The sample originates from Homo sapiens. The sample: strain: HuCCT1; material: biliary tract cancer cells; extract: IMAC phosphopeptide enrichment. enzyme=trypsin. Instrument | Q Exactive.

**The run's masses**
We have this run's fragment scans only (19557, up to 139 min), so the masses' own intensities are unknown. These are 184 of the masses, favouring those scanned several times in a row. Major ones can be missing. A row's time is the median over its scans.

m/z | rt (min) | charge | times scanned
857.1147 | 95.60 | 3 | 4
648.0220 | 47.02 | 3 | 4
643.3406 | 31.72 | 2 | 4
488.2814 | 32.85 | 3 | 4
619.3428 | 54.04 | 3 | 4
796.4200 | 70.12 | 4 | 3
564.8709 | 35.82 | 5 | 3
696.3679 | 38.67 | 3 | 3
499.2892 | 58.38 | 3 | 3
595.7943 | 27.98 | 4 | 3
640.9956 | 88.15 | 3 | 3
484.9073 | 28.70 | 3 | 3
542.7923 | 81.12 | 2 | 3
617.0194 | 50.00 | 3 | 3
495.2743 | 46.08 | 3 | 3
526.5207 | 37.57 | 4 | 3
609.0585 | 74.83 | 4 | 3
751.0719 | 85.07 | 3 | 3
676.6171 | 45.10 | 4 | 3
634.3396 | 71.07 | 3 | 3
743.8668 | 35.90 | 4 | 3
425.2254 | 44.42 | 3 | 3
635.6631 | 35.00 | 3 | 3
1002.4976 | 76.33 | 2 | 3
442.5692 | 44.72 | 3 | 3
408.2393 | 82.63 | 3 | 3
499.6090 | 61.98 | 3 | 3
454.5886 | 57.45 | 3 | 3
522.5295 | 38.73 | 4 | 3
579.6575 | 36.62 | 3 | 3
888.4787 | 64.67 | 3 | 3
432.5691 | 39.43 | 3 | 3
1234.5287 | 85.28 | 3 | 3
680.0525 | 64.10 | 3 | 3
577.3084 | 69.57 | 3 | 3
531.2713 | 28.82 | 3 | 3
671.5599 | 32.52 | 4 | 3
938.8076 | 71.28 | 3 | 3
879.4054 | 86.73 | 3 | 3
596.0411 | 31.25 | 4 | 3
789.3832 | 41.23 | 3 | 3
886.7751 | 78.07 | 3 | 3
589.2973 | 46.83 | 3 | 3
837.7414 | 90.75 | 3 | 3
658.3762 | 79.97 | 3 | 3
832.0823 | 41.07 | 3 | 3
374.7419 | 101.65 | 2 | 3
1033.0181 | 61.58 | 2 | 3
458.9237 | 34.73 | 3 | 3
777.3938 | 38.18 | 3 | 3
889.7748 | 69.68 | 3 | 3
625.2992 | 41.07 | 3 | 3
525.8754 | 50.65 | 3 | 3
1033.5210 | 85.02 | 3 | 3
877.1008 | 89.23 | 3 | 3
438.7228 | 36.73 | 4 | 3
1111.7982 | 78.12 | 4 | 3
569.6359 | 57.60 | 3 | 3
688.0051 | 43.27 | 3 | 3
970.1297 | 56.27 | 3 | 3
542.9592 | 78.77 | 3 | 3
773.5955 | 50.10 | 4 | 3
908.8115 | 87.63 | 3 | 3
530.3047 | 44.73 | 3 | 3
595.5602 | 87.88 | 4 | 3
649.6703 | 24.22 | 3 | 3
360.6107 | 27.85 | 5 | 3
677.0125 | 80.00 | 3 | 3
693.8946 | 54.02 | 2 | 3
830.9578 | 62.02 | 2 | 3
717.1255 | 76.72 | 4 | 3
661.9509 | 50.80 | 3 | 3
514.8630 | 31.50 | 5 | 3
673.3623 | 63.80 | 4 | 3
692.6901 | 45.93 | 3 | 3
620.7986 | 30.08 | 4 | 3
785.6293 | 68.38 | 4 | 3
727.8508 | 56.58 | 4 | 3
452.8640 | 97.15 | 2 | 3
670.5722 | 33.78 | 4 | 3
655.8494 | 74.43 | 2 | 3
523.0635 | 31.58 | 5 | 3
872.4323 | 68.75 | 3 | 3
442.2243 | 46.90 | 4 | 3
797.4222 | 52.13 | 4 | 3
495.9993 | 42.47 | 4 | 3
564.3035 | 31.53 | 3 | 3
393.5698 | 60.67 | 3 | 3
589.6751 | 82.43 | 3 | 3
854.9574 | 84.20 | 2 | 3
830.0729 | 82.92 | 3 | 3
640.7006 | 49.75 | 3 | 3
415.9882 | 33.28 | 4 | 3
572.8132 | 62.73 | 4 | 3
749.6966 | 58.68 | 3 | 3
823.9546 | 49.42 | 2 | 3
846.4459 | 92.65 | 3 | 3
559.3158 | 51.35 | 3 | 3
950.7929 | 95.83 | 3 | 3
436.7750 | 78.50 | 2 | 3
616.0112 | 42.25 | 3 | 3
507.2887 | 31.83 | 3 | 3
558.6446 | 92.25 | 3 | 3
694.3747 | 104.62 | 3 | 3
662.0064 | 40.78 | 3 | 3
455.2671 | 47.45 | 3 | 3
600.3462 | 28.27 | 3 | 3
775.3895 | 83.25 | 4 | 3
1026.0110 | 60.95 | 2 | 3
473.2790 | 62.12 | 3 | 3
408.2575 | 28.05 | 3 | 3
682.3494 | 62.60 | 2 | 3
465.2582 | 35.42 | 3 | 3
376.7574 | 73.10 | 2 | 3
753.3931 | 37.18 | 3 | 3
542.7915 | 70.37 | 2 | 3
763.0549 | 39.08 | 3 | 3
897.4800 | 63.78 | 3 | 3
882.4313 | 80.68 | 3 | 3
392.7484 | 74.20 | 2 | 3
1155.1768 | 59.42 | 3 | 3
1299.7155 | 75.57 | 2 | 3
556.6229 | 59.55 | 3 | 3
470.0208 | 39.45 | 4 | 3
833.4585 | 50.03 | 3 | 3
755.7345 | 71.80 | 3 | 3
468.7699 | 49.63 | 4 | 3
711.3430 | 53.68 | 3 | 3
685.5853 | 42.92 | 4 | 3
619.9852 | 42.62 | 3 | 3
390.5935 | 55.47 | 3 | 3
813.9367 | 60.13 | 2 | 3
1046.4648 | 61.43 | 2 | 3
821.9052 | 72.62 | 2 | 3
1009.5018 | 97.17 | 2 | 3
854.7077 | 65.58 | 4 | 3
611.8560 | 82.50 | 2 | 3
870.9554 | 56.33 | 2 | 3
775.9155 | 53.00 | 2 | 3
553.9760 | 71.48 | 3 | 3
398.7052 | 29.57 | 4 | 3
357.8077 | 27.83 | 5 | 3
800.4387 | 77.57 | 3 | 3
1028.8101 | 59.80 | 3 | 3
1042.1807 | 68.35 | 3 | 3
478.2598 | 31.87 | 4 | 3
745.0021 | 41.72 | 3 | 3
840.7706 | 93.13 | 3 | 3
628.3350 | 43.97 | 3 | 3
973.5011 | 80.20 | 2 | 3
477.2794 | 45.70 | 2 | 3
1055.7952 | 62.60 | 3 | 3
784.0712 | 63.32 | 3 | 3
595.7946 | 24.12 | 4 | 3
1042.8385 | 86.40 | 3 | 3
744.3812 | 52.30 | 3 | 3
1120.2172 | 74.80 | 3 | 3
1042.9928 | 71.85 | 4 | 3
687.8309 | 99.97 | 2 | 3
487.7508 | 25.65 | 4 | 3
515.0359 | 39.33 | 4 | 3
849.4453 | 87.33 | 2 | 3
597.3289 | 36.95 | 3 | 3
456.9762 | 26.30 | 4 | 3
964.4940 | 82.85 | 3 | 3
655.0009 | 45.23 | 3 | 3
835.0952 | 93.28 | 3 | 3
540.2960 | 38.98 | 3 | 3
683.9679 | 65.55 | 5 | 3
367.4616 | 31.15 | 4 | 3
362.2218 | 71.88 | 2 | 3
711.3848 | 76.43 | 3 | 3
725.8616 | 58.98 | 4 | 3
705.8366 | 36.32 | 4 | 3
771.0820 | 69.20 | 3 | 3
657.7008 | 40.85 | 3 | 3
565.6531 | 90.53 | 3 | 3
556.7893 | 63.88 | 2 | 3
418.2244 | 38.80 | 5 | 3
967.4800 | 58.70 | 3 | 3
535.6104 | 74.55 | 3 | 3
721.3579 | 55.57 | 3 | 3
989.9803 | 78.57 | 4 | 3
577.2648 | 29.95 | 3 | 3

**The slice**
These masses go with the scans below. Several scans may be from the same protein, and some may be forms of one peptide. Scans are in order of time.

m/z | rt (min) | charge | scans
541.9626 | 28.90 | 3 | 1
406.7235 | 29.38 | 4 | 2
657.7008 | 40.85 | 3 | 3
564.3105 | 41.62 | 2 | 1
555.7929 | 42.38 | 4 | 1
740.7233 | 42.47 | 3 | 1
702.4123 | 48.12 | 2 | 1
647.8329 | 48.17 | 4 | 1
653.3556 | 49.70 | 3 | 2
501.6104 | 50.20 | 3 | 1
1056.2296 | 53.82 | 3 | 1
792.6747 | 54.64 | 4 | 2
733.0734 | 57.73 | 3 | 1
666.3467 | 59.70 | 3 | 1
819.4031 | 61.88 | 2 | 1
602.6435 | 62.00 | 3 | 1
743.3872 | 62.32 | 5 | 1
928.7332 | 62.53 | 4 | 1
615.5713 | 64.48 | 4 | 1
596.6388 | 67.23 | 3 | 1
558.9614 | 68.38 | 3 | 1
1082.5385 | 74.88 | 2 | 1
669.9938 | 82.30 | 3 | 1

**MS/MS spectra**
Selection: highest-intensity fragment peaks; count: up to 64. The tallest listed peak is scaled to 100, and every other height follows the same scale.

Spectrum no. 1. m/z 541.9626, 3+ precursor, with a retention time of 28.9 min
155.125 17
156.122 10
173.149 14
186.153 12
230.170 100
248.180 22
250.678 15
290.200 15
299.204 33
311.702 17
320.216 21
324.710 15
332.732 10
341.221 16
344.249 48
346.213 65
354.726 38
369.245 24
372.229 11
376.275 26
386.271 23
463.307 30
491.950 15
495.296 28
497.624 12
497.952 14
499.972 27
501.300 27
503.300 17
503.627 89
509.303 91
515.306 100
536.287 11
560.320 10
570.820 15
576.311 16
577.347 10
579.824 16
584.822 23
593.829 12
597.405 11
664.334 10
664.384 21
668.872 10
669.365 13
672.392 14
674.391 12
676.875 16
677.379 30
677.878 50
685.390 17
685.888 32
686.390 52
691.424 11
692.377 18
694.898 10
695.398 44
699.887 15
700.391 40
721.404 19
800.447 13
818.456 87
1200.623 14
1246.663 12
Marked peaks: 376.275: y1 +K(+229.16), 463.307: y2 +S, 577.347: y3 +N, 664.384: y4 +S, 721.404: y5 +G, 818.456: y6 +P, 386.271: b1 +(+229.16)-R, 320.216: b3²⁺ +PR, 560.320: y3-NH3, 800.447: y6-H2O, 570.820: y9-H3PO4²⁺, 311.702: b3-NH3²⁺, 354.726: b4-H3PO4²⁺, 509.303: precursor-H3PO4³⁺, 536.287: precursor-NH3³⁺, 230.170: tag ion
Matches:
1) (+229.16)-RPRS(+79.97)PGSNSK(+229.16) [99%]
From: General transcription factor II-I (GTF2I, P78347)

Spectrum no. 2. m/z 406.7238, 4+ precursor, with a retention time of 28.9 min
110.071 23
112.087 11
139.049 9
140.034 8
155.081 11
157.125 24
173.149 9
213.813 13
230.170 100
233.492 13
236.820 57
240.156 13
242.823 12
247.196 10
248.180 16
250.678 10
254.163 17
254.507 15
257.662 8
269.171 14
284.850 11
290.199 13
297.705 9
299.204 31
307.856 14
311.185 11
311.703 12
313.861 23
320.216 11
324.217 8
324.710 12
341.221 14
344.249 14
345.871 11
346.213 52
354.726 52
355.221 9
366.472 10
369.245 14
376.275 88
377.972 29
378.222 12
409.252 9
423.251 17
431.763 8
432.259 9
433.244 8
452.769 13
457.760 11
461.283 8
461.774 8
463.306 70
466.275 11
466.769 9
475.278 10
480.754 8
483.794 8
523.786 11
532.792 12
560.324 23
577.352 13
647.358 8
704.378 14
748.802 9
Same neutral mass as scan 1, in a different charge state and at about the same time. The peaks in common include that scan's b3²⁺, y1, y2 and y3.
Marked peaks: 376.275: y1 +K(+229.16), 463.306: y2 +S, 577.352: y3 +N, 320.216: b3²⁺ +(+229.16)-RPR, 213.813: b3³⁺, 480.754: b6²⁺ +S(+79.97)PG, 560.324: y3-NH3, 647.358: y4-NH3, 704.378: y5-NH3, 311.703: b3-NH3²⁺, 354.726: b4-H3PO4²⁺, 431.763: b6-H3PO4²⁺, 475.278: b7-H3PO4²⁺, 112.087: immonium R-NH3, 230.170: tag ion
Matches:
1) (+229.16)-RPRS(+79.97)PGSNSK(+229.16) [99%]
From: General transcription factor II-I (GTF2I, P78347)

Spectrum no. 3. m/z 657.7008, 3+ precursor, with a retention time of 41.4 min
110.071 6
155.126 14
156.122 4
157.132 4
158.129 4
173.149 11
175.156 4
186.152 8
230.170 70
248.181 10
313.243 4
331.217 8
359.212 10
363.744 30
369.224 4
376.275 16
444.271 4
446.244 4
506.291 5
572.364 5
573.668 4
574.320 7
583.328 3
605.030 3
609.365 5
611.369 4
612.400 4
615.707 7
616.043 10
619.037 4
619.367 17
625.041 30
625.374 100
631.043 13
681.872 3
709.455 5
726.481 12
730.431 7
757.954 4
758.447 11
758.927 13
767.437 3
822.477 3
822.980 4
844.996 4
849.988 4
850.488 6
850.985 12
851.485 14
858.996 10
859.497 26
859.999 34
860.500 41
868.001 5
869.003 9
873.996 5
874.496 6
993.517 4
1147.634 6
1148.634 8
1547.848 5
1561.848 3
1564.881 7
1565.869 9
Marked peaks: 376.275: y1 +K(+229.16), 726.481: y4 +PPR, 363.744: y4²⁺, 359.212: b1 +(+229.16)-E, 446.244: b2 +S, 612.400: y3-NH3, 709.455: y4-NH3, 757.954: y10-H3PO4²⁺, 1147.634: b7-H3PO4, 574.320: b7-H3PO4²⁺, 331.217: a1, 625.041: precursor-H3PO4³⁺, 230.170: tag ion
Matches:
1) (+229.16)-ESTSSK(+229.16)S(+79.97)PPRK(+229.16) [65%]
2) (+229.16)-EST(+79.97)SSK(+229.16)SPPRK(+229.16) [10%]
3) (+229.16)-ESTS(+79.97)SK(+229.16)SPPRK(+229.16) [5%]
4) (+229.16)-ESTSS(+79.97)K(+229.16)SPPRK(+229.16) [5%]
These differ only in where the modification sits.
From: General transcription factor II-I (GTF2I, P78347)

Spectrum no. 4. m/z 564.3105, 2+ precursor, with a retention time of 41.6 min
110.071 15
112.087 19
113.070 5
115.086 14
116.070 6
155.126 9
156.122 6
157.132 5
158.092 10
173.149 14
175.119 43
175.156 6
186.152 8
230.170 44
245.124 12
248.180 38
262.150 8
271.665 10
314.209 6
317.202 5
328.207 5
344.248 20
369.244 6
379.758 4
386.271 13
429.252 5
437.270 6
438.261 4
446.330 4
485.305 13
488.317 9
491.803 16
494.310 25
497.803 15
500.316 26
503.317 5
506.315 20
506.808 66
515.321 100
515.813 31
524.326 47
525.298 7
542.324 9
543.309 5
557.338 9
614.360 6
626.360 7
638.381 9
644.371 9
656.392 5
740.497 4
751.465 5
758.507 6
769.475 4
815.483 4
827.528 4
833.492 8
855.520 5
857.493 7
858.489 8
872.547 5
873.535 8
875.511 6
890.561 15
Marked peaks: 175.119: y1 +R, 262.150: y2 +S, 488.317: y4 +LL, 386.271: b1 +(+229.16)-R, 158.092: y1-NH3, 245.124: y2-NH3, 557.338: y5-H3PO4, 644.371: y6-H3PO4, 542.324: b3-H3PO4, 328.207: b4-H3PO4²⁺, 855.520: b6-H3PO4, 515.321: precursor-H3PO4²⁺, 314.209: int. LLS, 112.087: immonium R-NH3, 230.170: tag ion
Matches:
1) (+229.16)-RSS(+79.97)LLSR [85%]
2) (+229.16)-RS(+79.97)SLLSR [10%]
These differ only in where the modification sits.
From: Bcl-2-like protein 11 (BCL2L11, O43521)

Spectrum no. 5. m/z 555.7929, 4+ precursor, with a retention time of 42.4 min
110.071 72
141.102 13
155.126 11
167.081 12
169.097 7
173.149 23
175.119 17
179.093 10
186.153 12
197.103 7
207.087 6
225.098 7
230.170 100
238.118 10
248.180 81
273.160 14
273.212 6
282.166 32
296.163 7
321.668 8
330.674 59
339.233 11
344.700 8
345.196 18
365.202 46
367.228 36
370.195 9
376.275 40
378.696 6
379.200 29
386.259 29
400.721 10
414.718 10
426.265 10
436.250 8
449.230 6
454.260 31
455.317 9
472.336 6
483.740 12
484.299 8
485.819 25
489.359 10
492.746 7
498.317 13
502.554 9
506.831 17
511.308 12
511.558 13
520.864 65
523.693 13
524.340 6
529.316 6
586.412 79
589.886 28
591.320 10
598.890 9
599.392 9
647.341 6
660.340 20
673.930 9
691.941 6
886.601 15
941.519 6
Marked peaks: 376.275: y1 +K(+229.16), 489.359: y2 +L, 586.412: y3 +P, 472.336: y4²⁺ +K(+229.16), 520.864: y5²⁺ +P, 367.228: b1 +(+229.16)-H, 454.260: b2 +S, 591.320: b3 +H, 296.163: b3²⁺, 598.890: y7-H3PO4²⁺, 436.250: b2-H2O, 660.340: b4-H3PO4, 330.674: b4-H3PO4²⁺, 379.200: b5-H3PO4²⁺, 414.718: b6-H3PO4²⁺, 339.233: a1, 426.265: a2, 141.102: int. PA-CO, 169.097: int. PA, 197.103: int. SH-CO, 207.087: int. SH-H2O, 225.098: int. SH, 455.317: int. PK(+229.16), 110.071: immonium H, 230.170: tag ion, 599.392: y7-H3PO4²⁺ iso1
Matches:
1) (+229.16)-HSHS(+79.97)PASS(+79.97)PK(+229.16)PLK(+229.16) [85%]
2) (+229.16)-HSHS(+79.97)PAS(+79.97)SPK(+229.16)PLK(+229.16) [15%]
These differ only in where the modification sits.
From: Junctophilin-1 (JPH1, Q9HDC5)

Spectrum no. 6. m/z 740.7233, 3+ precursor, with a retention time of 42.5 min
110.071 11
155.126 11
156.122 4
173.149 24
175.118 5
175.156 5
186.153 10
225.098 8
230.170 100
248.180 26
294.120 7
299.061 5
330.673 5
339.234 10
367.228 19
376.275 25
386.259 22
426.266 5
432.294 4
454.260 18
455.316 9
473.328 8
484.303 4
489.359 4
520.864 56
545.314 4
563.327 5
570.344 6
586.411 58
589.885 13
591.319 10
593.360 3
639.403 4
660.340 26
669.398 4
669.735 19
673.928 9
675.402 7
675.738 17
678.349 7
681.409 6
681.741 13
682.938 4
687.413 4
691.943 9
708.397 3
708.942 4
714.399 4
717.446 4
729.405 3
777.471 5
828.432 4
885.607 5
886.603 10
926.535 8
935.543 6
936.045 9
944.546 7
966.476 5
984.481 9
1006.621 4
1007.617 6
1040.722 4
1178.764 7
The same neutral mass as scan 5, in a different charge state and at about the same time. Recurring here: scan 5's b1, b2, b3, y1, y2, y3 and y5²⁺.
Marked peaks: 376.275: y1 +K(+229.16), 489.359: y2 +L, 586.411: y3 +P, 1040.722: y5 +PK(+229.16), 520.864: y5²⁺, 367.228: b1 +(+229.16)-H, 454.260: b2 +S, 591.319: b3 +H, 682.938: y9-H3PO4²⁺, 660.340: b4-H3PO4, 330.673: b4-H3PO4²⁺, 828.432: b6-H3PO4, 339.234: a1, 426.266: a2, 563.327: a3, 110.071: immonium H, 230.170: tag ion
Matches:
1) (+229.16)-HSHS(+79.97)PASS(+79.97)PK(+229.16)PLK(+229.16) [90%]
2) (+229.16)-HSHS(+79.97)PAS(+79.97)SPK(+229.16)PLK(+229.16) [10%]
These differ only in where the modification sits.
From: Junctophilin-1 (JPH1, Q9HDC5)

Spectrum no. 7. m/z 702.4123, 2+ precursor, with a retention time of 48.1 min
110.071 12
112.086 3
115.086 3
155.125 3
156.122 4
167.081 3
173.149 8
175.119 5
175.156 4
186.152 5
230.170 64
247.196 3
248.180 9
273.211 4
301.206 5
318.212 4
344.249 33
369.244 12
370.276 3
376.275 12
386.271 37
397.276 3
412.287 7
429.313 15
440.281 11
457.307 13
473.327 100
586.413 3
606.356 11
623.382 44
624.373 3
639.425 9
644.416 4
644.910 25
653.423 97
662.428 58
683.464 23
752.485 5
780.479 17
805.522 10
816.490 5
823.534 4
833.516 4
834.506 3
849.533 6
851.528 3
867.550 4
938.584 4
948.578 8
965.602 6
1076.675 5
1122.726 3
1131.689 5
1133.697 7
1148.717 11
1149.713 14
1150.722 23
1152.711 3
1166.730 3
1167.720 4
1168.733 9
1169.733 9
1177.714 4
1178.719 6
Marked peaks: 376.275: y1 +K(+229.16), 473.327: y2 +P, 586.413: y3 +L, 683.464: y4 +P, 386.271: b1 +(+229.16)-R, 457.307: b2 +A, 752.485: y5-H3PO4, 849.533: y6-H3PO4, 440.281: b2-NH3, 623.382: b4-H3PO4, 833.516: b6-H3PO4, 429.313: a2, 653.423: precursor-H3PO4²⁺, 112.086: immonium R-NH3, 230.170: tag ion
Matches:
1) (+229.16)-RAPS(+79.97)PLPK(+229.16) [99%]
From: Ubiquitin-associated domain-containing protein 1 (UBAC1, Q9BSL1)

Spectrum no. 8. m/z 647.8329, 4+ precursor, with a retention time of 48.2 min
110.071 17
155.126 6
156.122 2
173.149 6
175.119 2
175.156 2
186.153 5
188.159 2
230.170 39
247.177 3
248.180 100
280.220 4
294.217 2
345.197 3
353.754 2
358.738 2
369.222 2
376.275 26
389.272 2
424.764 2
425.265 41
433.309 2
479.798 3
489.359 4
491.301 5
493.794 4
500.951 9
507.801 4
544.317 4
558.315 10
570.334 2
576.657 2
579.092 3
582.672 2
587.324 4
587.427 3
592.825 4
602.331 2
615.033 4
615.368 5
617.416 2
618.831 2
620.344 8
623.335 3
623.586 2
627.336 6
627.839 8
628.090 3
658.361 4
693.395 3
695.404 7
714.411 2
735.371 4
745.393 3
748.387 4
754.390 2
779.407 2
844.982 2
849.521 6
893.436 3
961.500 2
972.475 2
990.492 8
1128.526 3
Marked peaks: none made
Matches: unassigned

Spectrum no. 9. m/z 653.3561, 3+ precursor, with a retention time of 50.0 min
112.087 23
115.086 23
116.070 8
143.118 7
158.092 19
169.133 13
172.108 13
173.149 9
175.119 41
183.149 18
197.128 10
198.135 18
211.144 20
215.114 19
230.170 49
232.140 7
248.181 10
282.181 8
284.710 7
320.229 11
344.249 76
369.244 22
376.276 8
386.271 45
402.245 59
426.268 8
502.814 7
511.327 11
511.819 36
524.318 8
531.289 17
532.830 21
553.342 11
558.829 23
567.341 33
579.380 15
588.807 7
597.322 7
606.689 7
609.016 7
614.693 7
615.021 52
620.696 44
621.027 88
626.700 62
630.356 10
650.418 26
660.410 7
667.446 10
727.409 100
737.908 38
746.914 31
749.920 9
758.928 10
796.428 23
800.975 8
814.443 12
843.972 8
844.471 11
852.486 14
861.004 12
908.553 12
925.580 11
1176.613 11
Marked peaks: 175.119: y1 +R, 232.140: y2 +G, 402.245: y4 +GL, 531.289: y5 +E, 630.356: y6 +V, 727.409: y7 +P, 386.271: b1 +(+229.16)-R, 667.446: b4 +PLA, 426.268: b6²⁺ +PS, 908.553: b7 +G, 532.830: b8²⁺ +R, 158.092: y1-NH3, 215.114: y2-NH3, 796.428: y8-H3PO4, 597.322: y12-H3PO4²⁺, 737.908: y15-H3PO4²⁺, 579.380: b3-NH3, 650.418: b4-NH3, 524.318: b8-NH3²⁺, 567.341: b9-H3PO4²⁺, 620.696: precursor-H3PO4³⁺, 169.133: int. PV-CO, 183.149: int. PL-CO, 197.128: int. PV, 211.144: int. PL, 282.181: int. PLA, 112.087: immonium R-NH3, 230.170: tag ion, 621.027: precursor-H3PO4³⁺ iso1
Matches:
1) (+229.16)-RPLAPSGRS(+79.97)PVEGLGR [99%]
From: U5 small nuclear ribonucleoprotein TSSC4 (TSSC4, Q9Y5U2)

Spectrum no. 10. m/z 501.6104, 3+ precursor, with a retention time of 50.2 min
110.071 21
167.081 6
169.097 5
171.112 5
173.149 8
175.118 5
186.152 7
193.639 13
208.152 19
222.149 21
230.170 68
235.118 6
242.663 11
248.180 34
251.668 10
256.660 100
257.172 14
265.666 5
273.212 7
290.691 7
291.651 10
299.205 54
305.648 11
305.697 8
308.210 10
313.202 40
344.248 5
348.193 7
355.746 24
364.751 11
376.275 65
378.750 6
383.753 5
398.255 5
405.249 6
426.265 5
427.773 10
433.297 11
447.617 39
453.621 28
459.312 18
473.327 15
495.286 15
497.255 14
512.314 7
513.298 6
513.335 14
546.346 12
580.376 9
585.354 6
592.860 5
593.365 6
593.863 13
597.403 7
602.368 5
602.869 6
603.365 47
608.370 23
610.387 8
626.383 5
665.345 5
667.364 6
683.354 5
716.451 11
Marked peaks: 376.275: y1 +K(+229.16), 667.364: y4 +GSM(+15.99), 193.639: b1²⁺ +(+229.16)-R, 222.149: b2²⁺ +G, 305.648: b3²⁺ +S(+79.97), 459.312: y2-CH4SO, 546.346: y3-CH4SO, 603.365: y4-CH4SO, 716.451: y5-CH4SO, 426.265: b2-NH3, 512.314: b3-H3PO4, 256.660: b3-H3PO4²⁺, 313.202: b4-H3PO4²⁺, 398.255: b6-H3PO4²⁺, 230.170: tag ion
Matches:
1) (+229.16)-RGS(+79.97)LLGSM(+15.99)K(+229.16) [99%]
From: Junctophilin-1 (JPH1, Q9HDC5)

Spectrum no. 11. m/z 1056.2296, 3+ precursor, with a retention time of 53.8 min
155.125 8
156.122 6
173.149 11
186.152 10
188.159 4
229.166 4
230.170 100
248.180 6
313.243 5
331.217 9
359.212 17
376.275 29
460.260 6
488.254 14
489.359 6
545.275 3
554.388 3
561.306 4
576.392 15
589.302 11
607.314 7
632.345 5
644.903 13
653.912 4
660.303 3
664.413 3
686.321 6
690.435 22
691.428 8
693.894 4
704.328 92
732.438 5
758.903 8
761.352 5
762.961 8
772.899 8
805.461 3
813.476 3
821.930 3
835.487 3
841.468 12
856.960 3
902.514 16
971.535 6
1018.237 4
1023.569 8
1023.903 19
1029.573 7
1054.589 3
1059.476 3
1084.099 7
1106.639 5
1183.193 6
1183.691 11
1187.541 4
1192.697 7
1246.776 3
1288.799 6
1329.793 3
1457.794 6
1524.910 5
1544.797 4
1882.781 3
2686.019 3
Marked peaks: 376.275: y1 +K(+229.16), 489.359: y2 +I, 576.392: y3 +S, 690.435: y4 +N, 805.461: y5 +D, 902.514: y6 +P, 359.212: b1 +(+229.16)-E, 488.254: b2 +E, 589.302: b3 +T, 704.328: b4 +N(+0.98), 761.352: b5 +G, 1059.476: b8 +PSN, 1187.541: b9 +Q, 1544.797: b10 +K(+229.16), 772.899: b10²⁺, 971.535: y7-H3PO4, 1524.910: y10-H3PO4, 762.961: y10-H3PO4²⁺, 1183.193: y16-H3PO4²⁺, 686.321: b4-H2O, 1084.099: b14-H3PO4²⁺, 331.217: a1, 460.260: a2, 561.306: a3, 1023.569: precursor-H3PO4³⁺, 554.388: int. K(+229.16)PV, 230.170: tag ion, 1023.903: precursor-H3PO4³⁺ iso1, 1183.691: y16-H3PO4²⁺ iso1
Matches:
1) (+229.16)-EETN(+0.98)GPSNQK(+229.16)PVK(+229.16)S(+79.97)PDNSIK(+229.16) [90%]
From: REST corepressor 1 (RCOR1, Q9UKL0)

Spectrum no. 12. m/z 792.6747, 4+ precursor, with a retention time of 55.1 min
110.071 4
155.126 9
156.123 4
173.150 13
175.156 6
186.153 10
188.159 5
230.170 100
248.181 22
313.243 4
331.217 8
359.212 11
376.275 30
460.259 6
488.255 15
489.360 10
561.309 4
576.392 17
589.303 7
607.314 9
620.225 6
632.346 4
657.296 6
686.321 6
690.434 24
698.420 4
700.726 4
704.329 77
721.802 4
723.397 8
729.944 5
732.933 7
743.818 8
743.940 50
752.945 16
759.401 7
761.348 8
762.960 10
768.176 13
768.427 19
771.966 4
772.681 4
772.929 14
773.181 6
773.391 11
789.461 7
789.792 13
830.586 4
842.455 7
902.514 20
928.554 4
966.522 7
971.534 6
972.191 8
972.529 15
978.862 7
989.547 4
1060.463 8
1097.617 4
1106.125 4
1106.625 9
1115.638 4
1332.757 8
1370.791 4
Marked peaks: 376.275: y1 +K(+229.16), 489.360: y2 +I, 576.392: y3 +S, 690.434: y4 +N, 902.514: y6 +PD, 989.547: y7 +S, 771.966: y10²⁺ +PVK(+229.16), 359.212: b1 +(+229.16)-E, 488.255: b2 +E, 589.303: b3 +T, 704.329: b4 +N(+0.98), 761.348: b5 +G, 971.534: y7-H2O, 762.960: y10-H2O²⁺, 686.321: b4-H2O, 331.217: a1, 460.259: a2, 561.309: a3, 230.170: tag ion, 972.529: y7-H2O iso1
Matches:
1) (+229.16)-EETN(+0.98)GPS(+79.97)NQK(+229.16)PVK(+229.16)SPDNSIK(+229.16) at M+1 [90%]
From: REST corepressor 1 (RCOR1, Q9UKL0)

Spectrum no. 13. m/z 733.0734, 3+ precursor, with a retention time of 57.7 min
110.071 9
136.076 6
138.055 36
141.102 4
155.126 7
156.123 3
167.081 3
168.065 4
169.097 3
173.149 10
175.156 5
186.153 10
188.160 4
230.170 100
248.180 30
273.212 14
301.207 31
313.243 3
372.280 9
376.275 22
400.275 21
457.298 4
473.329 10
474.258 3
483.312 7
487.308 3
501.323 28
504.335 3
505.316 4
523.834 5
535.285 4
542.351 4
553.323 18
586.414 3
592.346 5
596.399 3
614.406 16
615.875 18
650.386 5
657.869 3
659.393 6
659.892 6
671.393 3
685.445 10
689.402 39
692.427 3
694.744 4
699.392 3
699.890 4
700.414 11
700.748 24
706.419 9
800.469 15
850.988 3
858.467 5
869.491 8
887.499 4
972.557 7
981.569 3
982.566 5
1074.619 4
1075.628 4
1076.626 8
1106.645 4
Marked peaks: 376.275: y1 +K(+229.16), 505.316: y2 +E, 592.346: y3 +S, 689.402: y4 +P, 523.834: y5²⁺ +K(+229.16), 301.207: b1 +(+229.16)-A, 501.323: b3 +SL, 487.308: y2-H2O, 671.393: y4-H2O, 483.312: b3-H2O, 273.212: a1, 473.329: a3, 700.414: precursor-H3PO4³⁺, 542.351: int. K(+229.16)PS, 230.170: tag ion, 700.748: precursor-H3PO4³⁺ iso1
Matches:
1) (+229.16)-ASLPS(+79.97)SEVAK(+229.16)PSEK(+229.16) [50%]
2) (+229.16)-ASLPSS(+79.97)EVAK(+229.16)PSEK(+229.16) [45%]
These differ only in where the modification sits.
From: Zinc finger transcription factor Trps1 (TRPS1, Q9UHF7)

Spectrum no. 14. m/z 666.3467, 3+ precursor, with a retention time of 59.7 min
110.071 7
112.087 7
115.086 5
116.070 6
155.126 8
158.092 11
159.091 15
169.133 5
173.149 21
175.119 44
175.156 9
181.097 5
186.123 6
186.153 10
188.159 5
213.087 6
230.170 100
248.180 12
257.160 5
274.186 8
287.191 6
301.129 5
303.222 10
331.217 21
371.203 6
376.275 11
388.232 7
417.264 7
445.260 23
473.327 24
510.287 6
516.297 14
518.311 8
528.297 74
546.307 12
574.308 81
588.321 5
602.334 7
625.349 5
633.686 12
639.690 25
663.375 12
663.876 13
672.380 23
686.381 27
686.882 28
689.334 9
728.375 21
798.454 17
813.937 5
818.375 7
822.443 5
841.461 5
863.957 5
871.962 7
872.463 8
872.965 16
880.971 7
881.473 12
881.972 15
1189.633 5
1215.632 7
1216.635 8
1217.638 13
Marked peaks: 175.119: y1 +R, 274.186: y2 +V, 388.232: y3 +N, 574.308: y4 +W, 689.334: y5 +D, 818.375: y6 +E, 588.321: y7²⁺ +K(+229.16), 686.381: y9²⁺ +PV, 331.217: b1 +(+229.16)-T, 445.260: b2 +N, 158.092: y1-NH3, 257.160: y2-NH3, 371.203: y3-NH3, 528.297: b3-H3PO4, 625.349: b4-H3PO4, 663.375: b8-H3PO4²⁺, 303.222: a1, 417.264: a2, 633.686: precursor-H3PO4³⁺, 301.129: int. WN, 602.334: int. K(+229.16)ED, 798.454: int. PVK(+229.16)ED, 112.087: immonium R-NH3, 159.091: immonium W, 230.170: tag ion, 663.876: b8-H3PO4²⁺ iso1, 686.882: y9²⁺ iso1
Matches:
1) (+229.16)-TNT(+79.97)PVK(+229.16)EDWNVR [99%]
From: General transcription factor II-I (GTF2I, P78347)

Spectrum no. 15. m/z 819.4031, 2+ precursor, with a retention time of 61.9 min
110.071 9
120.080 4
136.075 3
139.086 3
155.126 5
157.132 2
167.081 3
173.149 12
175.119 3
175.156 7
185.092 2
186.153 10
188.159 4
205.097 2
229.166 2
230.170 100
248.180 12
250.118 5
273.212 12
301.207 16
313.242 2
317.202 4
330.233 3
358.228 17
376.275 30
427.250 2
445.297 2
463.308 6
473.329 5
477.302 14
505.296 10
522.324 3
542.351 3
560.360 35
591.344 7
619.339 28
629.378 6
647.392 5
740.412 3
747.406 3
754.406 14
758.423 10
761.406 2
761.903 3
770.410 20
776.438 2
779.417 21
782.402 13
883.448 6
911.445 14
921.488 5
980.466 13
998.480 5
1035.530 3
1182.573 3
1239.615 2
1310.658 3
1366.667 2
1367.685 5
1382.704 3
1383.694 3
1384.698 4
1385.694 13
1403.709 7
Marked peaks: 376.275: y1 +K(+229.16), 463.308: y2 +S, 560.360: y3 +P, 301.207: b1 +(+229.16)-A, 358.228: b2 +G, 505.296: b3 +F, 619.339: b4 +N, 782.402: b5 +Y, 911.445: b6 +E, 445.297: y2-H2O, 542.351: y3-H2O, 629.378: y4-H3PO4, 758.423: y5-H3PO4, 921.488: y6-H3PO4, 1035.530: y7-H3PO4, 1239.615: y9-H3PO4, 980.466: b7-H3PO4, 273.212: a1, 330.233: a2, 477.302: a3, 591.344: a4, 754.406: a5, 883.448: a6, 770.410: precursor-H3PO4²⁺, 167.081: int. PS-H2O, 185.092: int. PS, 205.097: int. GF, 120.080: immonium F, 136.075: immonium Y, 230.170: tag ion
Matches:
1) (+229.16)-AGFNYES(+79.97)PSK(+229.16) [99%]
From: Zinc finger transcription factor Trps1 (TRPS1, Q9UHF7)

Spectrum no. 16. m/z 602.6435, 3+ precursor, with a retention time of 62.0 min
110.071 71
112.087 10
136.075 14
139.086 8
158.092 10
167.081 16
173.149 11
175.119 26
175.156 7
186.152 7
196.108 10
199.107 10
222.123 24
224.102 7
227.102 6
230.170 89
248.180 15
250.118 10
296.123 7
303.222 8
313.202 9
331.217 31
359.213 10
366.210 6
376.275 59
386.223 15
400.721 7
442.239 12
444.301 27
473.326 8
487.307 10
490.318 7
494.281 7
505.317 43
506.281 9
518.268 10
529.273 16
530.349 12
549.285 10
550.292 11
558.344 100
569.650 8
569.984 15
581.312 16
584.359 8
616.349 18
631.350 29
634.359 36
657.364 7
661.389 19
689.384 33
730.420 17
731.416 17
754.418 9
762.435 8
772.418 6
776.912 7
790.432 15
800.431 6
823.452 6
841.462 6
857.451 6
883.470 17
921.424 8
Marked peaks: 175.119: y1 +R, 518.268: y5, 631.350: y6 +I, 730.420: y7 +V, 158.092: y1-NH3, 386.223: b2-H3PO4, 841.462: b7-H3PO4, 921.424: b7-H2O, 569.984: precursor-H3PO4³⁺, 110.071: immonium H, 112.087: immonium R-NH3, 230.170: tag ion
Matches:
1) (+229.16)-SS(+79.97)PSGITHVIASNAR [70%]
2) (+229.16)-S(+79.97)SPSGITHVIASNAR [10%]
3) (+229.16)-SSPS(+79.97)GITHVIASNAR [5%]
4) other [15%]
These differ only in where the modification sits.
From: SMC5-SMC6 complex localization factor protein 1 (SLF1, Q9BQI6)

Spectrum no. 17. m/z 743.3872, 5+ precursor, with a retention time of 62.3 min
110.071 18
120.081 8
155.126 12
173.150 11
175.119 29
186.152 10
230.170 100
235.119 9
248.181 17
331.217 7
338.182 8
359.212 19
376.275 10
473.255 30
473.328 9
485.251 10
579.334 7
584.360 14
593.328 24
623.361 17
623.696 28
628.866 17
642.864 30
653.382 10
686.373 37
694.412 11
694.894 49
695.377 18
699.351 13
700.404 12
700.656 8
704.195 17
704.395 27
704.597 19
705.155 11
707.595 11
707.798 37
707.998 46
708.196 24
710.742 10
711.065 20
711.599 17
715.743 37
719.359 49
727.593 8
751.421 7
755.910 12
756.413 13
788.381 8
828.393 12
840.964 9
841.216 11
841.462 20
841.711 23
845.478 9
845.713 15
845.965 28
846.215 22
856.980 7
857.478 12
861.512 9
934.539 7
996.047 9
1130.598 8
Marked peaks: 175.119: y1 +R, 338.182: y2 +Y, 485.251: y3 +F, 719.359: y5 +PH, 359.212: b1 +(+229.16)-E, 473.255: b2 +N, 699.351: b4 +PE, 828.393: b5 +E, 593.328: b6²⁺ +K(+229.16), 642.864: b7²⁺ +V, 755.910: b9²⁺ +PE, 934.539: b10²⁺ +K(+229.16), 623.361: b10³⁺, 788.381: y6-H3PO4, 686.373: y9-H3PO4²⁺, 331.217: a1, 584.360: int. PEK(+229.16), 110.071: immonium H, 120.081: immonium F, 230.170: tag ion, 623.696: b10³⁺ iso1, 756.413: b9²⁺ iso1
Matches:
1) (+229.16)-ENPEEK(+229.16)VPEK(+229.16)PPT(+79.97)PK(+229.16)ES(+79.97)PHFYR at M+1 [99%]
From: Junctophilin-1 (JPH1, Q9HDC5)

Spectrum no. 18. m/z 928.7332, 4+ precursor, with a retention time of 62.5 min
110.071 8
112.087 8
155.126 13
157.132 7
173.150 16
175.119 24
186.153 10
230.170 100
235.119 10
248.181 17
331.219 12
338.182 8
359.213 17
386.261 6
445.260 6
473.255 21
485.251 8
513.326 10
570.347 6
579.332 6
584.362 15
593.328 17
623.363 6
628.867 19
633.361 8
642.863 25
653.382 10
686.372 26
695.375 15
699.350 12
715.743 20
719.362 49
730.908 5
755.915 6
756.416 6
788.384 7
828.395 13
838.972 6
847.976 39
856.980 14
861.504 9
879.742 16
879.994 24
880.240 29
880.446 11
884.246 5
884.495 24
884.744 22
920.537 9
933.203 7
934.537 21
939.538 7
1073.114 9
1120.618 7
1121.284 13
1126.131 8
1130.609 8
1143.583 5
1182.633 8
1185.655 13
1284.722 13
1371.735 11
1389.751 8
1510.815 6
Marked peaks: 175.119: y1 +R, 338.182: y2 +Y, 485.251: y3 +F, 719.362: y5 +PH, 359.213: b1 +(+229.16)-E, 473.255: b2 +N, 699.350: b4 +PE, 828.395: b5 +E, 1185.655: b6 +K(+229.16), 593.328: b6²⁺, 1284.722: b7 +V, 642.863: b7²⁺, 1510.815: b9 +PE, 755.915: b9²⁺, 934.537: b10²⁺ +K(+229.16), 623.363: b10³⁺, 788.384: y6-H3PO4, 1371.735: y9-H3PO4, 686.372: y9-H3PO4²⁺, 1073.114: b13-H3PO4²⁺, 331.219: a1, 445.260: a2, 584.362: int. PEK(+229.16), 110.071: immonium H, 112.087: immonium R-NH3, 230.170: tag ion, 756.416: b9²⁺ iso1
Matches:
1) (+229.16)-ENPEEK(+229.16)VPEK(+229.16)PPT(+79.97)PK(+229.16)ES(+79.97)PHFYR [99%]
From: Junctophilin-1 (JPH1, Q9HDC5)

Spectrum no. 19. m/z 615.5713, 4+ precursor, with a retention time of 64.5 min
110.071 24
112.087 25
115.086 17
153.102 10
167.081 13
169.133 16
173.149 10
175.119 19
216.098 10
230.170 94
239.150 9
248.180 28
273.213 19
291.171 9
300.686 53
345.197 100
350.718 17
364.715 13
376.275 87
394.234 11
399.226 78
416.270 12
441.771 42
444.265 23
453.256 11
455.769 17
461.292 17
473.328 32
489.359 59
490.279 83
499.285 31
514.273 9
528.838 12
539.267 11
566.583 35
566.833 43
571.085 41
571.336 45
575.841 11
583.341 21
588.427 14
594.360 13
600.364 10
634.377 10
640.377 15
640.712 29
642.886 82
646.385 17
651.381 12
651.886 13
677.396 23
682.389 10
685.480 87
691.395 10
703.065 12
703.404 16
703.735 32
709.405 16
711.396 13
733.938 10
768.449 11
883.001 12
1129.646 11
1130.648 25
Marked peaks: 376.275: y1 +K(+229.16), 489.359: y2 +L, 588.427: y3 +V, 685.480: y4 +P, 528.838: y7²⁺ +SQR, 594.360: y8²⁺ +M, 642.886: y9²⁺ +P, 345.197: b1 +(+229.16)-D, 444.265: b2 +V, 600.364: b3 +R, 300.686: b3²⁺, 364.715: b4²⁺ +Q, 634.377: y9-NH3²⁺, 677.396: y10-H3PO4²⁺, 733.938: y11-H3PO4²⁺, 583.341: b3-NH3, 711.396: b4-NH3, 399.226: b5-H3PO4²⁺, 455.769: b6-H3PO4²⁺, 539.267: b7-H3PO4²⁺, 416.270: a2, 216.098: int. SQ, 112.087: immonium R-NH3, 230.170: tag ion
Matches:
1) (+229.16)-DVRQS(+79.97)LS(+79.97)PMSQRPVLK(+229.16) [99%]
From: Protein diaphanous homolog 3 (DIAPH3, Q9NSV4)

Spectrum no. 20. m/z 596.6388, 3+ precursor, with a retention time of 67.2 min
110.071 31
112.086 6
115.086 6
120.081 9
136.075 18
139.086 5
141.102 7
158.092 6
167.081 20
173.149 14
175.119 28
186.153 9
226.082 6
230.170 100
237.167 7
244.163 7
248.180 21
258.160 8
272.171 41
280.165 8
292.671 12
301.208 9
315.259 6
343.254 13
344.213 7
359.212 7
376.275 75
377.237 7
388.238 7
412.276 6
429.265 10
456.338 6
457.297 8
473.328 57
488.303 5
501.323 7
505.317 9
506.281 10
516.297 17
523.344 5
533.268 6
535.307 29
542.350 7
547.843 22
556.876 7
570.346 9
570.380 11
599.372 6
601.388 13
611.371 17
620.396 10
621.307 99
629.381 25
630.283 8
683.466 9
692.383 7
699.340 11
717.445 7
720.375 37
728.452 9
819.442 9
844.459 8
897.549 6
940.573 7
Marked peaks: 376.275: y1 +K(+229.16), 473.328: y2 +P, 237.167: y2²⁺, 377.237: b1 +(+229.16)-F, 506.281: b2 +E, 621.307: b3 +D, 720.375: b4 +V, 819.442: b5 +V, 542.350: y3-H3PO4, 629.381: y4-H3PO4, 535.307: y8-H3PO4²⁺, 692.383: a4, 120.081: immonium F, 230.170: tag ion
Matches:
1) (+229.16)-FEDVVNQSS(+79.97)PK(+229.16) [90%]
2) (+229.16)-FEDVVNQS(+79.97)SPK(+229.16) [5%]
These differ only in where the modification sits.
From: Nucleolysin TIAR (TIAL1, Q01085)

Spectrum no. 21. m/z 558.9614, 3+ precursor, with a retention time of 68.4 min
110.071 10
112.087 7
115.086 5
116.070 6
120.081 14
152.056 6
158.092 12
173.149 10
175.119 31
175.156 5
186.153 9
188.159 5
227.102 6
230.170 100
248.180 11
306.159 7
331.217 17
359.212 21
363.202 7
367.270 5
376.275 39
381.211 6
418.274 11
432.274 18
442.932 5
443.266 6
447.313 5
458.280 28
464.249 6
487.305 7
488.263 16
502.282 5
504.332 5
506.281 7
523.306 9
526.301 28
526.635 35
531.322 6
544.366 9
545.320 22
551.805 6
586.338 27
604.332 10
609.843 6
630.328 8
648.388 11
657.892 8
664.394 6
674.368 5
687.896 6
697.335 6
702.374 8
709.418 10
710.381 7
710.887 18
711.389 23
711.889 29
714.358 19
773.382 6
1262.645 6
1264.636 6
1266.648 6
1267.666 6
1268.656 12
Marked peaks: 175.119: y1 +R, 306.159: y2 +M, 359.212: b1 +(+229.16)-E, 506.281: b2 +F, 432.274: b3²⁺ +K(+229.16), 545.320: b5²⁺ +PE, 158.092: y1-NH3, 714.358: y6-H3PO4, 609.843: y8-H3PO4²⁺, 331.217: a1, 526.301: precursor-H3PO4³⁺, 112.087: immonium R-NH3, 120.081: immonium F, 230.170: tag ion, 526.635: precursor-H3PO4³⁺ iso1
Matches:
1) (+229.16)-EFK(+229.16)PEIS(+79.97)MR [99%]
From: Protein diaphanous homolog 3 (DIAPH3, Q9NSV4)

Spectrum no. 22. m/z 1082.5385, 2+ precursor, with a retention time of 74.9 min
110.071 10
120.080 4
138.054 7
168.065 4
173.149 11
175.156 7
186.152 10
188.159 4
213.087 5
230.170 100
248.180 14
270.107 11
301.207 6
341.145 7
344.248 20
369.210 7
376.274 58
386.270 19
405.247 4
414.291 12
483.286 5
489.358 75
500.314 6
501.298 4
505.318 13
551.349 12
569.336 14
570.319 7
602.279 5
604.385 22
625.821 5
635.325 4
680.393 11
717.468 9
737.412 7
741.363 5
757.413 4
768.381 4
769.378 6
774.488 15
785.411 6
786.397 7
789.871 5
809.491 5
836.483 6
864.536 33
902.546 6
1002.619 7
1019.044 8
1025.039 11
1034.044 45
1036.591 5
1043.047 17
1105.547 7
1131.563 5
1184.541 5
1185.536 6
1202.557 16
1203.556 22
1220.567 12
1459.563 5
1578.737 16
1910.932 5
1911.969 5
Marked peaks: 376.274: y1 +K(+229.16), 489.358: y2 +L, 604.385: y3 +D, 717.468: y4 +L, 864.536: y5 +F, 1036.591: y7 +GD, 386.270: b1 +(+229.16)-R, 500.314: b2 +N, 483.286: b2-NH3, 569.336: b3-H2O, 570.319: b3-NH3, 785.411: b5-H2O, 786.397: b5-NH3, 1202.557: b10-H3PO4, 120.080: immonium F, 230.170: tag ion, 1203.556: b10-H3PO4 iso1
Matches:
1) (+229.16)-RNSSEASS(+79.97)GDFLDLK(+229.16) [45%]
2) (+229.16)-RNSSEAS(+79.97)SGDFLDLK(+229.16) [35%]
3) (+229.16)-RNSS(+79.97)EASSGDFLDLK(+229.16) [15%]
4) (+229.16)-RNS(+79.97)SEASSGDFLDLK(+229.16) [5%]
These differ only in where the modification sits.
From: Jupiter microtubule associated homolog 1 (JPT1, Q9UK76)

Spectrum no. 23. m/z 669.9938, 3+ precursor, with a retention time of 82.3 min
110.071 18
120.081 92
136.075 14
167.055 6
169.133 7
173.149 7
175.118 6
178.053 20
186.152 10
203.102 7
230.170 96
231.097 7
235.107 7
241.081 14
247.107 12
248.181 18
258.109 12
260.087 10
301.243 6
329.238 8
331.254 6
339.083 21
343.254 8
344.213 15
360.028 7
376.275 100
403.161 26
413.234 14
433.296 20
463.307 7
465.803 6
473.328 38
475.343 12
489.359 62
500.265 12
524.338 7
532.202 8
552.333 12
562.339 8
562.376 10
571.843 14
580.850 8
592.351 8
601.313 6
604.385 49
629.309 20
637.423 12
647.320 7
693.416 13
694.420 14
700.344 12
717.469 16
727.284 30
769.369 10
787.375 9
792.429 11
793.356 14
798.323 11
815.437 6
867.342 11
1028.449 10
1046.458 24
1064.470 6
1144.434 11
Marked peaks: 376.275: y1 +K(+229.16), 489.359: y2 +L, 604.385: y3 +D, 717.469: y4 +L, 344.213: b1 +(+229.16)-N, 727.284: b4 +S(+79.97)SE, 798.323: b5 +A, 1144.434: b9, 413.234: b2-H3PO4, 500.265: b3-H3PO4, 629.309: b4-H3PO4, 700.344: b5-H3PO4, 787.375: b6-H3PO4, 867.342: b6-H2O, 1046.458: b9-H3PO4, 260.087: int. SGD, 120.081: immonium F, 230.170: tag ion
Matches:
1) (+229.16)-NS(+79.97)SEASSGDFLDLK(+229.16) [85%]
2) (+229.16)-NSS(+79.97)EASSGDFLDLK(+229.16) [15%]
These differ only in where the modification sits.
From: Jupiter microtubule associated homolog 1 (JPT1, Q9UK76)

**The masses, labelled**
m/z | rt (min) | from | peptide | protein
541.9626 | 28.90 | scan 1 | (+229.16)-RPRS(+79.97)PGSNSK(+229.16) | GTF2I
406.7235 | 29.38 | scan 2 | (+229.16)-RPRS(+79.97)PGSNSK(+229.16) | GTF2I
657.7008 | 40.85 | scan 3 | (+229.16)-ESTSSK(+229.16)S(+79.97)PPRK(+229.16) (site uncertain) | GTF2I
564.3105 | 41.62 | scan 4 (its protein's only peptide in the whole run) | (+229.16)-RSS(+79.97)LLSR (site uncertain) | BCL2L11 (rests on one peptide)
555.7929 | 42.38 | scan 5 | (+229.16)-HSHS(+79.97)PASS(+79.97)PK(+229.16)PLK(+229.16) (site uncertain) | JPH1
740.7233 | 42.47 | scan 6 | (+229.16)-HSHS(+79.97)PASS(+79.97)PK(+229.16)PLK(+229.16) (site uncertain) | JPH1
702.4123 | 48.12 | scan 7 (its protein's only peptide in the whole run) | (+229.16)-RAPS(+79.97)PLPK(+229.16) | UBAC1 (rests on one peptide)
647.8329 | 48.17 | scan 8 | not assigned | -
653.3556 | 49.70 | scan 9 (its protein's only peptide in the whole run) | (+229.16)-RPLAPSGRS(+79.97)PVEGLGR | TSSC4 (rests on one peptide)
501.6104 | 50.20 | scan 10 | (+229.16)-RGS(+79.97)LLGSM(+15.99)K(+229.16) | JPH1
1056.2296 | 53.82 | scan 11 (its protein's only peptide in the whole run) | (+229.16)-EETN(+0.98)GPSNQK(+229.16)PVK(+229.16)S(+79.97)PDNSIK(+229.16) | RCOR1 (rests on one peptide)
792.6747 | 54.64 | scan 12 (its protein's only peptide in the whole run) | (+229.16)-EETN(+0.98)GPS(+79.97)NQK(+229.16)PVK(+229.16)SPDNSIK(+229.16) at M+1 | RCOR1 (rests on one peptide)
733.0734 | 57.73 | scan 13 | (+229.16)-ASLPS(+79.97)SEVAK(+229.16)PSEK(+229.16) (site uncertain) | TRPS1
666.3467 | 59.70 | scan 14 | (+229.16)-TNT(+79.97)PVK(+229.16)EDWNVR | GTF2I
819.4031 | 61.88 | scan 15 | (+229.16)-AGFNYES(+79.97)PSK(+229.16) | TRPS1
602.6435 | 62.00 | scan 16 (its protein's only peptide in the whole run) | (+229.16)-SS(+79.97)PSGITHVIASNAR (site uncertain) | SLF1 (rests on one peptide)
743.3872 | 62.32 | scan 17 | (+229.16)-ENPEEK(+229.16)VPEK(+229.16)PPT(+79.97)PK(+229.16)ES(+79.97)PHFYR at M+1 | JPH1
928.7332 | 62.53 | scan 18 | (+229.16)-ENPEEK(+229.16)VPEK(+229.16)PPT(+79.97)PK(+229.16)ES(+79.97)PHFYR | JPH1
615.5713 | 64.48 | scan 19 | (+229.16)-DVRQS(+79.97)LS(+79.97)PMSQRPVLK(+229.16) | DIAPH3
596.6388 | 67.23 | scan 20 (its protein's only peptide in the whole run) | (+229.16)-FEDVVNQSS(+79.97)PK(+229.16) (site uncertain) | TIAL1 (rests on one peptide)
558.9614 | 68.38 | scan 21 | (+229.16)-EFK(+229.16)PEIS(+79.97)MR | DIAPH3
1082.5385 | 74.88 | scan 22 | (+229.16)-RNSSEASS(+79.97)GDFLDLK(+229.16) (site uncertain) | JPT1
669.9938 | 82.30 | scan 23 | (+229.16)-NS(+79.97)SEASSGDFLDLK(+229.16) (site uncertain) | JPT1

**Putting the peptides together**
- Scans 1, 2, 3 and 14: 3 peptides of General transcription factor II-I (GTF2I, P78347). These scans cover residues 556-567, 671-680 and 817-827 of its 998 residues.
- Scans 5, 6, 10, 17 and 18: 3 peptides of Junctophilin-1 (JPH1, Q9HDC5). These scans cover residues 214-222, 436-457 and 472-484 of its 661 residues.
- Scans 13 and 15: 2 peptides of Zinc finger transcription factor Trps1 (TRPS1, Q9UHF7). These scans cover residues 84-93 and 364-377 of its 1281 residues.
- Scans 19 and 21: 2 peptides of Protein diaphanous homolog 3 (DIAPH3, Q9NSV4). These scans cover residues 639-647 and 1087-1102 of its 1193 residues.
- Scans 22 and 23: 2 peptides of Jupiter microtubule associated homolog 1 (JPT1, Q9UK76). These scans cover residues 85-99 of its 154 residues.